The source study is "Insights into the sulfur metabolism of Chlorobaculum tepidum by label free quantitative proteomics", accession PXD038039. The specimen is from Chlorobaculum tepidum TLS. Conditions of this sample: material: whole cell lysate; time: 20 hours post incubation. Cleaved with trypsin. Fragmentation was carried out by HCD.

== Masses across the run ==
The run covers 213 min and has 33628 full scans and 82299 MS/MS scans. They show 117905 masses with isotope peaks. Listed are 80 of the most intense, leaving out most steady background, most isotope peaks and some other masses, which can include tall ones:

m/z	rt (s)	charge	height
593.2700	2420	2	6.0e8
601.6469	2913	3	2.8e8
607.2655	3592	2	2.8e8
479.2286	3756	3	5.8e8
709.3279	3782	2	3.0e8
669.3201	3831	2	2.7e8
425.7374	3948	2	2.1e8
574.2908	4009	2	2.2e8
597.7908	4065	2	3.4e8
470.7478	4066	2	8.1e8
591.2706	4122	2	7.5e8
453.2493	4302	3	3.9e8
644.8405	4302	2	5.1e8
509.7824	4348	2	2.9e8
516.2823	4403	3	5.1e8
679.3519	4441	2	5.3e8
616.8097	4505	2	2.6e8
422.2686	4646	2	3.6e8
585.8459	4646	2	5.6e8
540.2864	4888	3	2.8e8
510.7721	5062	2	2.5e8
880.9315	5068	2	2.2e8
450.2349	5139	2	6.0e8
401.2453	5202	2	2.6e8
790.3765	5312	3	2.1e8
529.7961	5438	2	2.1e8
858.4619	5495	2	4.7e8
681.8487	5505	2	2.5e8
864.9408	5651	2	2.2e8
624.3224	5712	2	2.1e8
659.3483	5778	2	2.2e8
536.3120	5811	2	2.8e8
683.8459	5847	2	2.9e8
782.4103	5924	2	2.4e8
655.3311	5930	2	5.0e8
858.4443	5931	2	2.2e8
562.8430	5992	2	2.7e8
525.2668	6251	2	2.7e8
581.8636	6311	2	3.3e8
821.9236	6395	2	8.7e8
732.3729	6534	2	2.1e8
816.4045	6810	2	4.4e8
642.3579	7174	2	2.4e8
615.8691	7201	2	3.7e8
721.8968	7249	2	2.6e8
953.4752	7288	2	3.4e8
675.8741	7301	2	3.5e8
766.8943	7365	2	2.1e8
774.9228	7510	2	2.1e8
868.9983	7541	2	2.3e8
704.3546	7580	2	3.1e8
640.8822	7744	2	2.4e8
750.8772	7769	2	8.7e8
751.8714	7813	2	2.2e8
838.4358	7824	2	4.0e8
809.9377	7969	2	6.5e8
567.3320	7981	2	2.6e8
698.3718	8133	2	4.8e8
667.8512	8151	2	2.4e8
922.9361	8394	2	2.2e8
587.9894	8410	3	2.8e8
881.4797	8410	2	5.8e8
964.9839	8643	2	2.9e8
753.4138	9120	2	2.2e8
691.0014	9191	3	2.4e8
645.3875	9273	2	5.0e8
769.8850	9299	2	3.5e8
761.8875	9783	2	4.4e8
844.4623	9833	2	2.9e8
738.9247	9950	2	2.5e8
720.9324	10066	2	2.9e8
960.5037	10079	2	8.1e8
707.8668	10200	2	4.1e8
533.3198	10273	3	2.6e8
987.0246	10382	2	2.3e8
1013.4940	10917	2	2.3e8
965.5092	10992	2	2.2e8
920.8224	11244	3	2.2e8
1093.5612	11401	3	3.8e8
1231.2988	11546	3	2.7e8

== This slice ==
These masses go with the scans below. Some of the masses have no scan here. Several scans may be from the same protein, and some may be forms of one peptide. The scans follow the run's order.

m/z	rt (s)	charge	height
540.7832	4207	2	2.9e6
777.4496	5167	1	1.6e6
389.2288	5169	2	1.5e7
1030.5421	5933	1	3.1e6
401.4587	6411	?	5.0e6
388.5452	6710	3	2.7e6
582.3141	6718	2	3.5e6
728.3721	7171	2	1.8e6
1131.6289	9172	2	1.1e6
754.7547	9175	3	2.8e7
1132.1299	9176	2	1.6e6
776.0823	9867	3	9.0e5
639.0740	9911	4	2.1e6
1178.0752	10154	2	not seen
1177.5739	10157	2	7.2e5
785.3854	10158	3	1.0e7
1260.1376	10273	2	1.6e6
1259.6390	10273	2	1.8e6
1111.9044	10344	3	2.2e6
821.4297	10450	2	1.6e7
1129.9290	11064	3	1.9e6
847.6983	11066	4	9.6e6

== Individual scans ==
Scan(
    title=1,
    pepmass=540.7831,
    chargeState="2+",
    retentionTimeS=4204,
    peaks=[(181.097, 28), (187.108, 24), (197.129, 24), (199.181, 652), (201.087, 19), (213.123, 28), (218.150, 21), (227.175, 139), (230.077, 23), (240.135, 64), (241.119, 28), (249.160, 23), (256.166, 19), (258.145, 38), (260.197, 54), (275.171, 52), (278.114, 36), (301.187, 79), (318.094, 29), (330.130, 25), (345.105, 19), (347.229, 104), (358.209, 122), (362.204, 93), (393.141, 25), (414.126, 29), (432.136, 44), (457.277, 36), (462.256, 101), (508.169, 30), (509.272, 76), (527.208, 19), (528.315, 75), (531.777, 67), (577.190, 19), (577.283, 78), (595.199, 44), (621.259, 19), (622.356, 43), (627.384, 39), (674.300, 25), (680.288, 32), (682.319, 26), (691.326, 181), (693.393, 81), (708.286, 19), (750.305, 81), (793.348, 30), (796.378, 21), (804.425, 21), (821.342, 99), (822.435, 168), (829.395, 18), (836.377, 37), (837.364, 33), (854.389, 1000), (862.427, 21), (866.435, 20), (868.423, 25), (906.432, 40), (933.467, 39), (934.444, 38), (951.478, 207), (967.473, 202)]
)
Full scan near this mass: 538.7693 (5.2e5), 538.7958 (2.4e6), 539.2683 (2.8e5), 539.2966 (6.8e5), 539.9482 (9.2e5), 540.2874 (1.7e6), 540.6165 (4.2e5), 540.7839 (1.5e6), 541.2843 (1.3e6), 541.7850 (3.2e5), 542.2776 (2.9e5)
Assignment: IIYNDDSLK 0.99
Source protein: Carbamoyl-phosphate synthase, large subunit (carB2, Q8KC34)
Ions assigned: 199.181 [a2], 227.175 [b2], 230.077 [internal ND], 260.197 [y2], 278.114 [internal YN], 318.094 [internal DDS], 345.105 [internal NDD], 347.229 [y3], 393.141 [internal YND], 432.136 [internal NDDS], 462.256 [y4], 508.169 [internal YNDD], 531.777 [p-H2O++], 577.283 [y5], 674.300 [y6-NH3], 691.326 [y6], 836.377 [y7-H2O], 837.364 [y7-NH3], 854.389 [y7], 934.444 [b8], 967.473 [y8]

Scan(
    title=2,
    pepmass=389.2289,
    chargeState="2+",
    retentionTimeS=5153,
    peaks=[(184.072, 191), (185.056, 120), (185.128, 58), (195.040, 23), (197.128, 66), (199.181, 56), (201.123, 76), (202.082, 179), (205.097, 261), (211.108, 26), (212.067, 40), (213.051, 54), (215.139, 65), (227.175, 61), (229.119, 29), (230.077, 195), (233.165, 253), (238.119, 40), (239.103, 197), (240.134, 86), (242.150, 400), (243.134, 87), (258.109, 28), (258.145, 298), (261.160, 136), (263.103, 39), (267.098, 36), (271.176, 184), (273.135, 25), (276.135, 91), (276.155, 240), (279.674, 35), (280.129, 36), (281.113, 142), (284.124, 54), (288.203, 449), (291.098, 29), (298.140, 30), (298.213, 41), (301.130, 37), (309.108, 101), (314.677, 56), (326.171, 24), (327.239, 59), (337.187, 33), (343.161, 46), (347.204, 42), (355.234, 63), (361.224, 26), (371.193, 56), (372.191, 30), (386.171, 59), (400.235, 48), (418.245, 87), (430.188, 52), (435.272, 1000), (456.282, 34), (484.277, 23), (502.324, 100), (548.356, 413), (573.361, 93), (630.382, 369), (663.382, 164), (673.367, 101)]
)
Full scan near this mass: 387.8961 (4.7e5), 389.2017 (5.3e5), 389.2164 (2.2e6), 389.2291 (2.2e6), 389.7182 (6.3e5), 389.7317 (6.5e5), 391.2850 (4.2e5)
Assignment: FGALLEK 0.95
Source protein: Carbamoyl-phosphate synthase, large subunit (carB2, Q8KC34)
Ions assigned: 205.097 [b2], 258.145 [y2-H2O], 276.135 [b3], 276.155 [y2], 502.324 [y4], 573.361 [y5], 630.382 [y6]

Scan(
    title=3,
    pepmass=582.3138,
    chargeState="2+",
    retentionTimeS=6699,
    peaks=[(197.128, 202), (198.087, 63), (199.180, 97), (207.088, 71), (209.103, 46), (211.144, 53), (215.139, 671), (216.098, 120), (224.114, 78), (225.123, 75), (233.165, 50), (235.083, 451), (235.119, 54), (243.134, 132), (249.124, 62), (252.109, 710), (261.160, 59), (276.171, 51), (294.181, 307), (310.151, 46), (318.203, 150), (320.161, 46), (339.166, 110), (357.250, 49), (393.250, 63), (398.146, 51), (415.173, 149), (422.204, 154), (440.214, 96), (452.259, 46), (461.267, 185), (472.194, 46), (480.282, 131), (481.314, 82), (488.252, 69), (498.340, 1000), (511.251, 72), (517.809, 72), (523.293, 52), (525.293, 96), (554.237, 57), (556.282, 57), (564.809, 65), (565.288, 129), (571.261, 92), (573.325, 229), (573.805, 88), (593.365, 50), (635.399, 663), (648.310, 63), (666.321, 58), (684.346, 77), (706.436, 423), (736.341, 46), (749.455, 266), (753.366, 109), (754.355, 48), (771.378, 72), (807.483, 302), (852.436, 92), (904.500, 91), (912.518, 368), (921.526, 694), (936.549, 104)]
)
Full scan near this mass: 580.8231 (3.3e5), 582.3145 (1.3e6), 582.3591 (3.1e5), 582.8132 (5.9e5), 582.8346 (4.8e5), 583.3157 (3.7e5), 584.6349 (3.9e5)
Assignment: NHYGVISVFK 0.99
Source protein: Carbamoyl-phosphate synthase, large subunit (carB2, Q8KC34)
Ions assigned: 224.114 [a2], 235.083 [b2-NH3], 252.109 [b2], 276.171 [y2-H2O], 294.181 [y2], 320.161 [internal YGV], 393.250 [y3], 398.146 [b3-NH3], 415.173 [b3], 472.194 [b4], 480.282 [y4], 525.293 [y9++], 554.237 [b5-NH3], 571.261 [b5], 573.805 [p-NH3++], 593.365 [y5], 684.346 [b6], 749.455 [y7], 753.366 [b7-H2O], 754.355 [b7-NH3], 771.378 [b7], 852.436 [b8-H2O], 912.518 [y8]

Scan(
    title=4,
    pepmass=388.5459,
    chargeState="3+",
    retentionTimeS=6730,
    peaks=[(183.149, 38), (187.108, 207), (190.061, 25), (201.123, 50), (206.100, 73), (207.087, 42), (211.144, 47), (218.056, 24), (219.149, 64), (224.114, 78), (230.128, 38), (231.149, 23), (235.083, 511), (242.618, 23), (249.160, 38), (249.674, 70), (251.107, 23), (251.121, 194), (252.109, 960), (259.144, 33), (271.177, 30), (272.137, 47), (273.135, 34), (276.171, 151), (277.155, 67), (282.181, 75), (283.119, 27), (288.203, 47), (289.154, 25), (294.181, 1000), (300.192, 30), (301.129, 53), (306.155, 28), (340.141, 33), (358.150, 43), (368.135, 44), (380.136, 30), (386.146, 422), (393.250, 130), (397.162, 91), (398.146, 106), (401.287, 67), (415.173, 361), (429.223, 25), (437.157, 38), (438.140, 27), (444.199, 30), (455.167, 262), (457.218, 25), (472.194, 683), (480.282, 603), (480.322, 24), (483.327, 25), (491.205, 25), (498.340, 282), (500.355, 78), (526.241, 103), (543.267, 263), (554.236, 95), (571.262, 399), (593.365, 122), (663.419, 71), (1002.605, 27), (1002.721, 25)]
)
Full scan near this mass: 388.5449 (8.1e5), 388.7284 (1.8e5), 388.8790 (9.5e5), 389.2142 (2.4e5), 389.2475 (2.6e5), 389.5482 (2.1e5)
Same neutral mass as scan 3, in a different charge state. Shared peaks include scan 3's b2, b3, b4, b5, y2, y3, y4 and y5.
Assignment: NHYGVISVFK 0.99
Source protein: Carbamoyl-phosphate synthase, large subunit (carB2, Q8KC34)
Ions assigned: 187.108 [internal SV], 201.123 [internal IS], 224.114 [a2], 235.083 [b2-NH3], 252.109 [b2], 273.135 [internal HY-CO], 276.171 [y2-H2O], 277.155 [y2-NH3], 282.181 [internal VIS-H2O], 294.181 [y2], 300.192 [internal VIS], 301.129 [internal HY], 358.150 [internal HYG], 393.250 [y3], 397.162 [b3-H2O], 398.146 [b3-NH3], 415.173 [b3], 444.199 [a4], 455.167 [b4-NH3], 457.218 [internal HYGV], 472.194 [b4], 480.282 [y4], 543.267 [a5], 554.236 [b5-NH3], 571.262 [b5], 593.365 [y5]

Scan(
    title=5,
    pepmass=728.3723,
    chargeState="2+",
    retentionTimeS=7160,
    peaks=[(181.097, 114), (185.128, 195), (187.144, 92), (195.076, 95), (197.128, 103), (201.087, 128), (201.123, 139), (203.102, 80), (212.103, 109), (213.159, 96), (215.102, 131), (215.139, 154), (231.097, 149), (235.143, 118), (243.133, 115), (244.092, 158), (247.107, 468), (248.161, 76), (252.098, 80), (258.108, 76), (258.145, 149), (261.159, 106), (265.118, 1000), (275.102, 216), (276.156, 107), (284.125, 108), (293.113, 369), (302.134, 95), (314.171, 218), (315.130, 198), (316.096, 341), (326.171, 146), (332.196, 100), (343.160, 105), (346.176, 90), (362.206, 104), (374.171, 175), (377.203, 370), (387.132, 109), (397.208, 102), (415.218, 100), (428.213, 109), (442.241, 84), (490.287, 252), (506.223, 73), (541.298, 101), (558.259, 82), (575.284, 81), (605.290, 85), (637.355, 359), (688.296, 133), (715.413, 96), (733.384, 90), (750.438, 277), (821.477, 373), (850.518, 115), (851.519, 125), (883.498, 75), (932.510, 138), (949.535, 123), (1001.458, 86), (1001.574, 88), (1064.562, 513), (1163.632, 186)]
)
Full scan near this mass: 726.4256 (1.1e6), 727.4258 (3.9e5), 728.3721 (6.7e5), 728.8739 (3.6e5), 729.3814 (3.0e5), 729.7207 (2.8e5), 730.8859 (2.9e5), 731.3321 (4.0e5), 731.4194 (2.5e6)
Assignment: EYVDQALFITEK 0.99
Source protein: Carbamoyl-phosphate synthase, large subunit (carB2, Q8KC34)
Ions assigned: 185.128 [internal AL], 187.144 [internal IT-CO], 197.128 [internal IT-H2O], 203.102 [internal TE-CO], 215.102 [internal VD], 215.139 [internal IT], 231.097 [internal TE], 244.092 [internal DQ], 258.145 [y2-H2O], 261.159 [internal LF], 265.118 [a2], 275.102 [b2-H2O], 276.156 [y2], 293.113 [b2], 315.130 [internal DQA], 332.196 [internal ALF], 343.160 [internal VDQ], 362.206 [internal FIT], 374.171 [b3-H2O], 377.203 [y3], 428.213 [internal DQAL], 490.287 [y4], 506.223 [internal YVDQ], 637.355 [y5], 688.296 [b6-H2O], 750.438 [y6], 821.477 [y7], 932.510 [y8-NH3], 949.535 [y8], 1064.562 [y9], 1163.632 [y10]

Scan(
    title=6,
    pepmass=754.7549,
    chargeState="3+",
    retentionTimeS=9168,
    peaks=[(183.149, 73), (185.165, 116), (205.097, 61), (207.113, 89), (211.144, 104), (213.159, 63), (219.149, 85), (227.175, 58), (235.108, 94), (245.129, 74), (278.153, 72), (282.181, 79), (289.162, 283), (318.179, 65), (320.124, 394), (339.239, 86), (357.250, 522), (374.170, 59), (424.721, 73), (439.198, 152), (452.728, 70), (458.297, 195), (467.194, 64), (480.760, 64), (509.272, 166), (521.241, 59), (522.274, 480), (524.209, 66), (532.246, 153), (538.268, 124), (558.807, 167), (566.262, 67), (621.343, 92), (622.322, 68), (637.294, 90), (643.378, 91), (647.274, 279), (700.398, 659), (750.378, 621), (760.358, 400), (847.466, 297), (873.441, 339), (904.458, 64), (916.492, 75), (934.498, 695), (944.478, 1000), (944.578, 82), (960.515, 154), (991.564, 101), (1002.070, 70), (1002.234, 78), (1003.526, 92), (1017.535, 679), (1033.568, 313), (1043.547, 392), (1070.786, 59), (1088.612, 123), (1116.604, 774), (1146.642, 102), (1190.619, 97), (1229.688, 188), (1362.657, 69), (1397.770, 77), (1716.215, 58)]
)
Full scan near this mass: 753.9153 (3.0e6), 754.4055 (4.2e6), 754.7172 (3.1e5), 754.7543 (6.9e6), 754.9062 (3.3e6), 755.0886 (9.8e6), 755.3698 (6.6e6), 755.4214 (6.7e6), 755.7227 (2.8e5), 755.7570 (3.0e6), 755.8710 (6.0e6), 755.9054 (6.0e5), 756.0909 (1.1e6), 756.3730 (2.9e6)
Assignment: IIEHEQPLGVIVSFGGQTPLK 0.99
Source protein: Carbamoyl-phosphate synthase, large subunit (carB2, Q8KC34)
Ions assigned: 183.149 [internal PL-CO], 185.165 [internal VI-CO], 207.113 [internal SF-CO], 211.144 [internal PL], 213.159 [internal VI], 227.175 [b2], 235.108 [internal SF], 339.239 [y3-H2O], 357.250 [y3], 458.297 [y4], 480.760 [b8++], 509.272 [b9++], 524.209 [internal EHEQ], 558.807 [b10++], 622.322 [b5], 643.378 [y6], 700.398 [y7], 750.378 [b6], 847.466 [y8], 916.492 [y9-H2O], 934.498 [y9], 960.515 [b8], 1017.535 [b9], 1033.568 [y10], 1088.612 [a10], 1116.604 [b10], 1146.642 [y11], 1229.688 [b11], 1397.770 [b13-H2O]
Probable second peptide in the scan: FGDFVALLDQDNR [z=2] - 205.097 [b2], 289.162 [y2], 320.124 [b3], 467.194 [b4], 532.246 [y4], 566.262 [b5], 637.294 [b6], 647.274 [y5], 760.358 [y6], 873.441 [y7], 944.478 [y8], 1043.547 [y9], 1190.619 [y10], 1362.657 [y12]

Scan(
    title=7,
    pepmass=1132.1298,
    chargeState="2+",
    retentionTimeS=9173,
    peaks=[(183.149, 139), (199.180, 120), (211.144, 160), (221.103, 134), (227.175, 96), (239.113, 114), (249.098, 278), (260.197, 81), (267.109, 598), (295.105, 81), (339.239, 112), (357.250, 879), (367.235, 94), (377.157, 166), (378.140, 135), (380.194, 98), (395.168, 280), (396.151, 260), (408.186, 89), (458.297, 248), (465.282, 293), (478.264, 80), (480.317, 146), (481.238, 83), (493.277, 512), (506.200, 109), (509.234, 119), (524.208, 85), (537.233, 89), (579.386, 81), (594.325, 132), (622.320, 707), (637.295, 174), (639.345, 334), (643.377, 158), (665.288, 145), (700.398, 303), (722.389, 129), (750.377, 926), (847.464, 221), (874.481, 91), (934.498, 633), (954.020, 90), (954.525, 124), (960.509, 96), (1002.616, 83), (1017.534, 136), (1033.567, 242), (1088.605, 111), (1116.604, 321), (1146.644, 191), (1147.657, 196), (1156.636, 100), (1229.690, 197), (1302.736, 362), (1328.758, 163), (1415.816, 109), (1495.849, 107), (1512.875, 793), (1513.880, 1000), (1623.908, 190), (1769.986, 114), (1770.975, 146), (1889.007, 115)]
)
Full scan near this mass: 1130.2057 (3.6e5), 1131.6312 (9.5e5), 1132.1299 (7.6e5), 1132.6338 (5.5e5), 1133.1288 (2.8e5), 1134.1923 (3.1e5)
Assignment: IIEHEQPLGVIVSFGGQTPLK via the M+1 peak 0.99
Source protein: Carbamoyl-phosphate synthase, large subunit (carB2, Q8KC34)
Ions assigned: 183.149 [internal PL-CO], 199.180 [a2], 211.144 [internal PL], 227.175 [b2], 239.113 [internal EH-CO], 249.098 [internal EH-H2O], 260.197 [y2], 267.109 [internal EH], 339.239 [y3-H2O], 357.250 [y3], 367.235 [internal PLGV], 377.157 [internal HEQ-H2O], 378.140 [internal EHE-H2O], 380.194 [internal IEH], 395.168 [internal HEQ], 396.151 [internal EHE], 458.297 [y4], 465.282 [a4], 480.317 [internal PLGVI], 493.277 [b4], 509.234 [internal IEHE], 524.208 [internal EHEQ], 579.386 [internal PLGVIV], 594.325 [a5], 622.320 [b5], 643.377 [y6], 700.398 [y7], 750.377 [b6], 847.464 [y8], 934.498 [y9], 954.020 [y18++], 954.525 [y18++ iso1], 960.509 [b8], 1017.534 [b9], 1033.567 [y10], 1088.605 [a10], 1116.604 [b10], 1146.644 [y11], 1147.657 [y11 iso1], 1229.690 [b11], 1302.736 [y13], 1328.758 [b12], 1495.849 [y15-NH3], 1512.875 [y15], 1513.880 [y15 iso1], 1623.908 [y16-NH3], 1769.986 [y17], 1770.975 [y17 iso1]

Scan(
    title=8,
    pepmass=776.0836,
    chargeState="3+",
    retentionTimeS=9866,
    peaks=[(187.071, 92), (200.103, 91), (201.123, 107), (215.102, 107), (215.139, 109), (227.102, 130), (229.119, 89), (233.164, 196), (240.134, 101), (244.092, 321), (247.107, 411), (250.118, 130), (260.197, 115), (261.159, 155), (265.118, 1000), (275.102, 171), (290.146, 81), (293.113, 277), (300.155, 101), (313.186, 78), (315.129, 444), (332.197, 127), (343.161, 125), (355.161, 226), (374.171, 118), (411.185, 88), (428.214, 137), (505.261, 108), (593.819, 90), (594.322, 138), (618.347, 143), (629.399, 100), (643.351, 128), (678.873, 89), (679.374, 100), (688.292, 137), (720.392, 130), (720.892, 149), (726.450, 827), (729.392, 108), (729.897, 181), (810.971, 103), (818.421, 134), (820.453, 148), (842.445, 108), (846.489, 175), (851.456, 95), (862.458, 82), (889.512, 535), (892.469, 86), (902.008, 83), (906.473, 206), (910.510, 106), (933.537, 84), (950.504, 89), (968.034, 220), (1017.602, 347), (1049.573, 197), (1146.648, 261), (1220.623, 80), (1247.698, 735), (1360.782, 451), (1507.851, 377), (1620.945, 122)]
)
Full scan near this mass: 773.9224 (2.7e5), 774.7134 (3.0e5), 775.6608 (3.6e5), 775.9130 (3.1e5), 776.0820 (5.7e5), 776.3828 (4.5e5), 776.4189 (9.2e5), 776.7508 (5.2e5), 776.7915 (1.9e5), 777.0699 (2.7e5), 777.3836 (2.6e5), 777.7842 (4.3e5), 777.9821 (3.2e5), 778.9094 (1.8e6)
Relative to scan 5, the neutral mass is about 870.50 Da heavier. Recurring here: scan 5's b2. Shifted by that mass: scan 5's y2 to 1146.648 (y9 here), y3 to 1247.698 (y10 here), y4 to 1360.782 (y11 here), y5 to 1507.851 (y12 here), y6 to 1620.945 (y13 here).
Assignment: EYVDQALFITEKYPLLIDR 0.99
Source protein: Carbamoyl-phosphate synthase, large subunit (carB2, Q8KC34)
Ions assigned: 200.103 [internal QA], 201.123 [internal ID-CO], 215.102 [internal VD], 215.139 [internal IT], 229.119 [internal ID], 233.164 [internal LF-CO], 244.092 [internal DQ], 261.159 [internal LF], 265.118 [a2], 275.102 [b2-H2O], 290.146 [y2], 293.113 [b2], 313.186 [internal QAL], 315.129 [internal DQA], 332.197 [internal ALF], 343.161 [internal VDQ], 374.171 [b3-H2O], 428.214 [internal DQAL], 629.399 [y5], 688.292 [b6-H2O], 726.450 [y6], 810.971 [y13++], 846.489 [y14++], 889.512 [y7], 902.008 [y15-NH3++], 910.510 [y15++], 968.034 [y16++], 1017.602 [y8], 1146.648 [y9], 1247.698 [y10], 1360.782 [y11], 1507.851 [y12], 1620.945 [y13]

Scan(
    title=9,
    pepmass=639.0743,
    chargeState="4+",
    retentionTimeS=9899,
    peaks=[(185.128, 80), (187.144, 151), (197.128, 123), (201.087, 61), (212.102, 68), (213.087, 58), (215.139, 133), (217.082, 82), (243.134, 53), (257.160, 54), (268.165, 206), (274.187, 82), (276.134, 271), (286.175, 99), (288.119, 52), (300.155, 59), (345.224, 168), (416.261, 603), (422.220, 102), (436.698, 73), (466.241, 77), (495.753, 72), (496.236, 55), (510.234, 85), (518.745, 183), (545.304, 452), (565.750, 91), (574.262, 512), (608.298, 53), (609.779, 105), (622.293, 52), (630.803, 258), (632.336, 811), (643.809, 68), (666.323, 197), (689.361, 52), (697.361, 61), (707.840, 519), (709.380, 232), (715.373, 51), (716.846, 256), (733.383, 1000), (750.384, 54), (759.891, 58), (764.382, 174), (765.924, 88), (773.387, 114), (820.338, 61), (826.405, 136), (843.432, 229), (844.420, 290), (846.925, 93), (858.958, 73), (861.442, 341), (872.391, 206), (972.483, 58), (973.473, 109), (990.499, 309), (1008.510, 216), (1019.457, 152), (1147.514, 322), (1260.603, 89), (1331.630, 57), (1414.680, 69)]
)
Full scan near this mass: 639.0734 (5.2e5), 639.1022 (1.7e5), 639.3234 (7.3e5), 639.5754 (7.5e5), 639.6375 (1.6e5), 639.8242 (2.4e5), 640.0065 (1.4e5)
Assignment: AKEHGFSDFQIATIFQTSEAAVR 0.99
Source protein: Carbamoyl-phosphate synthase, large subunit (carB2, Q8KC34)
Ions assigned: 185.128 [internal IA], 187.144 [internal TI-CO], 197.128 [internal TI-H2O], 201.087 [internal EA], 215.139 [internal TI], 217.082 [internal SE], 257.160 [y2-NH3], 268.165 [internal IAT-H2O], 274.187 [y2], 276.134 [internal FQ], 286.175 [internal IAT], 288.119 [internal SEA], 345.224 [y3], 416.261 [y4], 422.220 [y8-H2O++], 436.698 [b8++], 466.241 [b4], 495.753 [y9-H2O++], 510.234 [b9++], 545.304 [y5], 565.750 [b10-NH3++], 574.262 [b10++], 622.293 [b11-NH3++], 630.803 [b11++], 632.336 [y6], 666.323 [b12++], 707.840 [b13-H2O++], 715.373 [y7-H2O], 716.846 [b13++], 733.383 [y7], 764.382 [b14-H2O++], 773.387 [b14++], 843.432 [y8-H2O], 844.420 [y8-NH3], 846.925 [b15++], 861.442 [y8], 872.391 [b8], 990.499 [y9-H2O], 1008.510 [y9], 1019.457 [b9], 1147.514 [b10], 1260.603 [b11], 1331.630 [b12], 1414.680 [b13-H2O]

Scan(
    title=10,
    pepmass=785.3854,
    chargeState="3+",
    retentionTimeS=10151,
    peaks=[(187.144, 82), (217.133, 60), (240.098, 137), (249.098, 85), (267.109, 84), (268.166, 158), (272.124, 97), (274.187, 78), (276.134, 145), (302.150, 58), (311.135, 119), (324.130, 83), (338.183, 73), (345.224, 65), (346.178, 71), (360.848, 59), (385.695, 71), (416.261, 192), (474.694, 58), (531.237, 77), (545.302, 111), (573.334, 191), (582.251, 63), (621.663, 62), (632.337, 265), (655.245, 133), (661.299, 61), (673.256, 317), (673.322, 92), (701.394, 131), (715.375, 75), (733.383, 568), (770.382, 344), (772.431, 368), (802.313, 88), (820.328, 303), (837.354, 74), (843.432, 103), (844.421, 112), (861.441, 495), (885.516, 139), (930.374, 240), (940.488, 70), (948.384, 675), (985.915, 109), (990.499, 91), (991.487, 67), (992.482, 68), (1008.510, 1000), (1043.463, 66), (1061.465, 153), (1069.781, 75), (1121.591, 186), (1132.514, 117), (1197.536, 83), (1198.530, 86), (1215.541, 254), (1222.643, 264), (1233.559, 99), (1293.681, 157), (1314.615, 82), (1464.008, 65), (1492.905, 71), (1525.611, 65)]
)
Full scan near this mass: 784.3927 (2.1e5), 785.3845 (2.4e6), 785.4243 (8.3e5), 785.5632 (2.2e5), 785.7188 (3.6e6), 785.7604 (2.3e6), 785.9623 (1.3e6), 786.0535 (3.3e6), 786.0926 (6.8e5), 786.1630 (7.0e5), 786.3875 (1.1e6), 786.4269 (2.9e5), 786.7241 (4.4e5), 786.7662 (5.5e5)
Against scan 9, this peptide measures about 199.13 Da lighter. Shared peaks include that scan's y2, y3, y4, y5, y6, y7, y8 and y9. Moved by the same mass, divided by the ion's charge: scan 9's b4 to 267.109 (b2 here), b8 to 673.256 (b6 here), b9 to 820.328 (b7 here), b10 to 948.384 (b8 here), b10++ to 474.694 (b8++ here).
Assignment: EHGFSDFQIATIFQTSEAAVR 0.99
Source protein: Carbamoyl-phosphate synthase, large subunit (carB2, Q8KC34)
Ions assigned: 249.098 [b2-H2O], 267.109 [b2], 272.124 [internal EAA], 274.187 [y2], 276.134 [internal FQ], 324.130 [b3], 345.224 [y3], 416.261 [y4], 474.694 [b8++], 531.237 [b9++], 545.302 [y5], 632.337 [y6], 655.245 [b6-H2O], 673.256 [b6], 715.375 [y7-H2O], 733.383 [y7], 802.313 [b7-H2O], 820.328 [b7], 843.432 [y8-H2O], 844.421 [y8-NH3], 861.441 [y8], 930.374 [b8-H2O], 948.384 [b8], 990.499 [y9-H2O], 991.487 [y9-NH3], 992.482 [y9-NH3 iso1], 1008.510 [y9], 1043.463 [b9-H2O], 1061.465 [b9], 1121.591 [y10], 1132.514 [b10], 1215.541 [b11-H2O], 1222.643 [y11], 1233.559 [b11], 1293.681 [y12]

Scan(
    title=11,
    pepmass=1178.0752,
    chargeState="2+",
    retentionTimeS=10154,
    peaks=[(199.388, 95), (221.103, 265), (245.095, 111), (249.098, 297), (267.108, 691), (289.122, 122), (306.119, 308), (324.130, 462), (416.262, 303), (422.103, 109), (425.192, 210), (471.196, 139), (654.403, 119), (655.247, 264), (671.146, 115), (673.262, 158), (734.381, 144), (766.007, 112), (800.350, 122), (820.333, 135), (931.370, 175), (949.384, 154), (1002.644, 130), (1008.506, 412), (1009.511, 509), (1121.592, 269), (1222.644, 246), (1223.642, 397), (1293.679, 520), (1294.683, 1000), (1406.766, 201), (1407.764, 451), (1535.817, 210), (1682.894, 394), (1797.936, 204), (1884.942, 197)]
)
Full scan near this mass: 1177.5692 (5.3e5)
Assignment: EHGFSDFQIATIFQTSEAAVR via the M+1 peak 0.65; EHGFSDFQ(deam)IATIFQTSEAAVR 0.35
Source protein: Carbamoyl-phosphate synthase, large subunit (carB2, Q8KC34)
Ions assigned for the first candidate: 249.098 [b2-H2O], 267.108 [b2], 306.119 [b3-H2O], 324.130 [b3], 416.262 [y4], 471.196 [b4], 655.247 [b6-H2O], 673.262 [b6], 820.333 [b7], 1008.506 [y9], 1009.511 [y9 iso1], 1121.592 [y10], 1222.644 [y11], 1223.642 [y11 iso1], 1293.679 [y12], 1294.683 [y12 iso1], 1406.766 [y13], 1407.764 [y13 iso1]

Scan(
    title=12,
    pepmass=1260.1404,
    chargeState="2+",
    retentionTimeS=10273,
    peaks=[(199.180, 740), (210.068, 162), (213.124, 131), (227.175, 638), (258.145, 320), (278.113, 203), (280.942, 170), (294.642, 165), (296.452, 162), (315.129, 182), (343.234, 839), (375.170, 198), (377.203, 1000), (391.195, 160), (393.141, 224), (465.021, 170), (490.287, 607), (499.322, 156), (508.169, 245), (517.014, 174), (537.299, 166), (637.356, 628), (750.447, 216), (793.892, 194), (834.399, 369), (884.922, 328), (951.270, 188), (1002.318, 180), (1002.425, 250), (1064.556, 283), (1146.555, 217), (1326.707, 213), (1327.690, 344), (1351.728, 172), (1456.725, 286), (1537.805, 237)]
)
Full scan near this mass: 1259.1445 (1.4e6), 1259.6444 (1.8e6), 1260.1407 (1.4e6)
Assignment: IIYN(deam)DDSLKEYVDQALFITEK via the M+1 peak 0.60; IIYNDDSLKEYVDQ(deam)ALFITEK via the M+1 peak 0.20; IIYNDDSLKEYVDQALFITEK via the M+2 peak 0.10
Source protein: Carbamoyl-phosphate synthase, large subunit (carB2, Q8KC34)
Ions assigned for the first candidate: 199.180 [a2], 227.175 [b2], 258.145 [y2-H2O], 315.129 [internal DQA], 377.203 [y3], 490.287 [y4], 637.356 [y5], 750.447 [y6], 884.922 [b15++], 1064.556 [y9], 1146.555 [y19++], 1326.707 [y11]

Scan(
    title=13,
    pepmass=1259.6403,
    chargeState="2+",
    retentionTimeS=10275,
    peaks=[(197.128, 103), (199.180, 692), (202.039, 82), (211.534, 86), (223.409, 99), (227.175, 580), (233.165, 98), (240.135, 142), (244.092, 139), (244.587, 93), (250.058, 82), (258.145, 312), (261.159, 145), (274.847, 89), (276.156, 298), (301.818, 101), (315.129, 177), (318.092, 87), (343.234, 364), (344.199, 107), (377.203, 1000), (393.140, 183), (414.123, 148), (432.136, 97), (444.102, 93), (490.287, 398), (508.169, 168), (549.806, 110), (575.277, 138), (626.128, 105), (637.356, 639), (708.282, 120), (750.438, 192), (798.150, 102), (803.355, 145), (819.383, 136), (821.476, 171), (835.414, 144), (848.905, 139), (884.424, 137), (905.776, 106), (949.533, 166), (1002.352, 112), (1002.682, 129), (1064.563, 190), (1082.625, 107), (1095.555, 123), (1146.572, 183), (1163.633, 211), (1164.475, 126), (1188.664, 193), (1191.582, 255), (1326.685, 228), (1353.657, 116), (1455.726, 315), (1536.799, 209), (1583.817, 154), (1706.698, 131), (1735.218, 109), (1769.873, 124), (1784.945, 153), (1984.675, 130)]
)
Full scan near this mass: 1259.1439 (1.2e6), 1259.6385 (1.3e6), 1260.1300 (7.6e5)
Assignment: IIYNDDSLKEYVDQALFITEK via the M+1 peak 0.99
Source protein: Carbamoyl-phosphate synthase, large subunit (carB2, Q8KC34)
Ions assigned: 199.180 [a2], 227.175 [b2], 233.165 [internal LF-CO], 244.092 [internal DQ], 258.145 [y2-H2O], 261.159 [internal LF], 276.156 [y2], 315.129 [internal DQA], 318.092 [internal DDS], 377.203 [y3], 393.140 [internal YND], 432.136 [internal NDDS], 490.287 [y4], 508.169 [internal YNDD], 637.356 [y5], 750.438 [y6], 803.355 [b7-H2O], 821.476 [y7], 848.905 [b14++], 884.424 [b15++], 949.533 [y8], 1064.563 [y9], 1163.633 [y10], 1191.582 [b10], 1326.685 [y11], 1455.726 [y12], 1583.817 [y13]

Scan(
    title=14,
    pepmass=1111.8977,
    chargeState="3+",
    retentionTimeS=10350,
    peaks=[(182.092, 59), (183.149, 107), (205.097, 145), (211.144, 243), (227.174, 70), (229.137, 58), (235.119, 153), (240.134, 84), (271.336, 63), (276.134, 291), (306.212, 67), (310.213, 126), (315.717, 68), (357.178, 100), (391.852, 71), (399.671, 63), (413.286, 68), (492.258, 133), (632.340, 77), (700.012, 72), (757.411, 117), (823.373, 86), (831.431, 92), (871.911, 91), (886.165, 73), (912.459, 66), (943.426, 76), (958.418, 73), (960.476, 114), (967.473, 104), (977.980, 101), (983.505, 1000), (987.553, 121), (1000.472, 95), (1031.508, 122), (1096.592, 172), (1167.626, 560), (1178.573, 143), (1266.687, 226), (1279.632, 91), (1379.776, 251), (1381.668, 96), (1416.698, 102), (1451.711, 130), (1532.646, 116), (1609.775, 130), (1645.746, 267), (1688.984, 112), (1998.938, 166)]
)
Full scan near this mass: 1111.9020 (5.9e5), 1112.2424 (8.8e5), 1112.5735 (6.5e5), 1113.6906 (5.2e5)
Assignment: FGALLEKLDIPHPEYGTATTFAEAQEITNR via the M+1 peak 0.90
Source protein: Carbamoyl-phosphate synthase, large subunit (carB2, Q8KC34)
Ions assigned: 205.097 [b2], 276.134 [b3], 632.340 [y5], 831.431 [y7], 960.476 [y8], 987.553 [b9], 1031.508 [y9], 1178.573 [y10], 1279.632 [y11], 1451.711 [y13], 1609.775 [y15], 1998.938 [y18]

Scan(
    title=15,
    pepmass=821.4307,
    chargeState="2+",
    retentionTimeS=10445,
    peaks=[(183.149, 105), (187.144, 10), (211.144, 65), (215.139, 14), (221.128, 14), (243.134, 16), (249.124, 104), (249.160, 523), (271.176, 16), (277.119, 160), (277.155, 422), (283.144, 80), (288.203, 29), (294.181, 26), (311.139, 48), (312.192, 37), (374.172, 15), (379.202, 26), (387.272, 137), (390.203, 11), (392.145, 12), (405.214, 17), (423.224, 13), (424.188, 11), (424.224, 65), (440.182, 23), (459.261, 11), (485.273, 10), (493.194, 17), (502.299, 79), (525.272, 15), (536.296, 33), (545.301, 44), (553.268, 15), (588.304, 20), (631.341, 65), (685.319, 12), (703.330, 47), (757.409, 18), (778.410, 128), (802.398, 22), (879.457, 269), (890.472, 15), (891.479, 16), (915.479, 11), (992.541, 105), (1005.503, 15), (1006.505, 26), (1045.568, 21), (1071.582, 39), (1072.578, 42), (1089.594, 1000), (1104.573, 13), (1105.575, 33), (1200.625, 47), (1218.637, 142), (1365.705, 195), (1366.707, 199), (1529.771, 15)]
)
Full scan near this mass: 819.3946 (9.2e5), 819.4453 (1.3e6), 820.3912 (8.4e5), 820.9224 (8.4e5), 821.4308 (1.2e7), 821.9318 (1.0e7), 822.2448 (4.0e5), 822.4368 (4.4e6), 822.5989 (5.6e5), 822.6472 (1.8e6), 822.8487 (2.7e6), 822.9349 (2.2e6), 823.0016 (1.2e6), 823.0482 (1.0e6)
Assignment: LYFEPLTFEDVIR 0.99
Source protein: Carbamoyl-phosphate synthase, large subunit (carB2, Q8KC34)
Ions assigned: 183.149 [internal PL-CO], 187.144 [internal LT-CO], 211.144 [internal PL], 215.139 [internal LT], 221.128 [internal TF-CO], 249.124 [internal TF], 249.160 [a2], 271.176 [y2-NH3], 277.119 [internal FE], 277.155 [b2], 283.144 [internal YF-CO], 288.203 [y2], 294.181 [internal PLT-H2O], 311.139 [internal YF], 312.192 [internal PLT], 374.172 [internal FEP], 387.272 [y3], 392.145 [internal FED], 424.224 [b3], 440.182 [internal YFE], 459.261 [internal PLTF], 485.273 [y4-NH3], 493.194 [internal TFED], 502.299 [y4], 525.272 [a4], 536.296 [y9-H2O++], 545.301 [y9++], 553.268 [b4], 588.304 [internal PLTFE], 631.341 [y5], 703.330 [internal PLTFED], 778.410 [y6], 879.457 [y7], 992.541 [y8], 1071.582 [y9-H2O], 1072.578 [y9-NH3], 1089.594 [y9], 1200.625 [y10-H2O], 1218.637 [y10], 1365.705 [y11], 1366.707 [y11 iso1]

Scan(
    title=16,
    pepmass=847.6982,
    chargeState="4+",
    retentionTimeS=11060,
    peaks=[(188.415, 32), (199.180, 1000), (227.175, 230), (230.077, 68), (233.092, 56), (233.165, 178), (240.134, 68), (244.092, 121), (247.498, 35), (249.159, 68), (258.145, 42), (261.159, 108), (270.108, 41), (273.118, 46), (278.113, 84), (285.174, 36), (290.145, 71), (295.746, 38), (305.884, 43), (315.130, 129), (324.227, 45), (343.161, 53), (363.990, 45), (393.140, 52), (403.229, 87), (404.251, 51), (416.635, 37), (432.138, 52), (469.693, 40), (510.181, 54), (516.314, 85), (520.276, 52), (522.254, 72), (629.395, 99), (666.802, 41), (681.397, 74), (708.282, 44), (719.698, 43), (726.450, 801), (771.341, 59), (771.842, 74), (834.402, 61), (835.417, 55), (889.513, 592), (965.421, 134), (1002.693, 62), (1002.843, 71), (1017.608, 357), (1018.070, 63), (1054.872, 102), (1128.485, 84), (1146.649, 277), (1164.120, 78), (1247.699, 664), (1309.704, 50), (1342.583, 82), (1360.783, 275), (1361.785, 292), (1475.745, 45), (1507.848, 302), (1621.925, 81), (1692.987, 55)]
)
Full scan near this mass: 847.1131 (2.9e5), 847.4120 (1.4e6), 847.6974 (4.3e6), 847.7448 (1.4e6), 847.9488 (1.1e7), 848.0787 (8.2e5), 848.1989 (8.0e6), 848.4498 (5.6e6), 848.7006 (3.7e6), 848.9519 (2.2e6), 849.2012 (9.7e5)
Relative to scan 8, this peptide measures about 1061.53 Da heavier. Shared peaks include scan 8's y5, y6, y7, y8, y9, y10, y11 and y12.
Assignment: IIYNDDSLKEYVDQALFITEKYPLLIDR 0.90
Source protein: Carbamoyl-phosphate synthase, large subunit (carB2, Q8KC34)
Ions assigned: 199.180 [a2], 227.175 [b2], 230.077 [internal ND], 233.165 [internal LF-CO], 240.134 [internal KE-H2O], 244.092 [internal DQ], 258.145 [internal KE], 261.159 [internal LF], 273.118 [y2-NH3], 278.113 [internal YN], 290.145 [y2], 315.130 [internal DQA], 324.227 [internal PLL], 343.161 [internal VDQ], 393.140 [internal YND], 403.229 [y3], 432.138 [internal NDDS], 516.314 [y4], 520.276 [internal KEYV], 522.254 [internal TEKY], 629.395 [y5], 726.450 [y6], 889.513 [y7], 1017.608 [y8], 1146.649 [y9], 1247.699 [y10], 1360.783 [y11], 1361.785 [y11 iso1], 1507.848 [y12]

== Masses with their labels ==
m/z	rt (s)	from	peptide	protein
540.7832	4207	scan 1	IIYNDDSLK	carB2
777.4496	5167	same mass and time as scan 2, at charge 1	FGALLEK	carB2
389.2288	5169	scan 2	FGALLEK	carB2
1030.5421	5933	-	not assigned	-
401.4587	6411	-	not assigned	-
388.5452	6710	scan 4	NHYGVISVFK	carB2
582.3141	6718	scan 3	NHYGVISVFK	carB2
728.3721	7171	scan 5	EYVDQALFITEK	carB2
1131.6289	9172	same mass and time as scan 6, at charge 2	IIEHEQPLGVIVSFGGQTPLK	carB2
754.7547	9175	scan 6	IIEHEQPLGVIVSFGGQTPLK	carB2
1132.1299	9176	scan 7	IIEHEQPLGVIVSFGGQTPLK via the M+1 peak	carB2
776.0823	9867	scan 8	EYVDQALFITEKYPLLIDR	carB2
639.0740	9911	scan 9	AKEHGFSDFQIATIFQTSEAAVR	carB2
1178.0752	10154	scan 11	EHGFSDFQIATIFQTSEAAVR via the M+1 peak (uncertain)	carB2
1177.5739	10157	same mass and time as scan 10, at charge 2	EHGFSDFQIATIFQTSEAAVR	carB2
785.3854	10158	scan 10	EHGFSDFQIATIFQTSEAAVR	carB2
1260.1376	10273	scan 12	IIYN(deam)DDSLKEYVDQALFITEK via the M+1 peak (uncertain)	carB2
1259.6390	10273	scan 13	IIYNDDSLKEYVDQALFITEK via the M+1 peak	carB2
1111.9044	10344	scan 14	FGALLEKLDIPHPEYGTATTFAEAQEITNR via the M+1 peak	carB2
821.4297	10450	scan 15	LYFEPLTFEDVIR	carB2
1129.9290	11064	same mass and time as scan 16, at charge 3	IIYNDDSLKEYVDQALFITEKYPLLIDR	carB2
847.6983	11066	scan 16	IIYNDDSLKEYVDQALFITEKYPLLIDR	carB2

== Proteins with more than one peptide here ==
- Scans 1, 2, 3, 4, 5, 6, 7, 8, 9, 10, 11, 12, 13, 14, 15 and 16: 12 peptides of Carbamoyl-phosphate synthase, large subunit (carB2, Q8KC34). These scans cover residues 27-49, 53-62, 150-183, 212-241 and 261-288 of its 618 residues.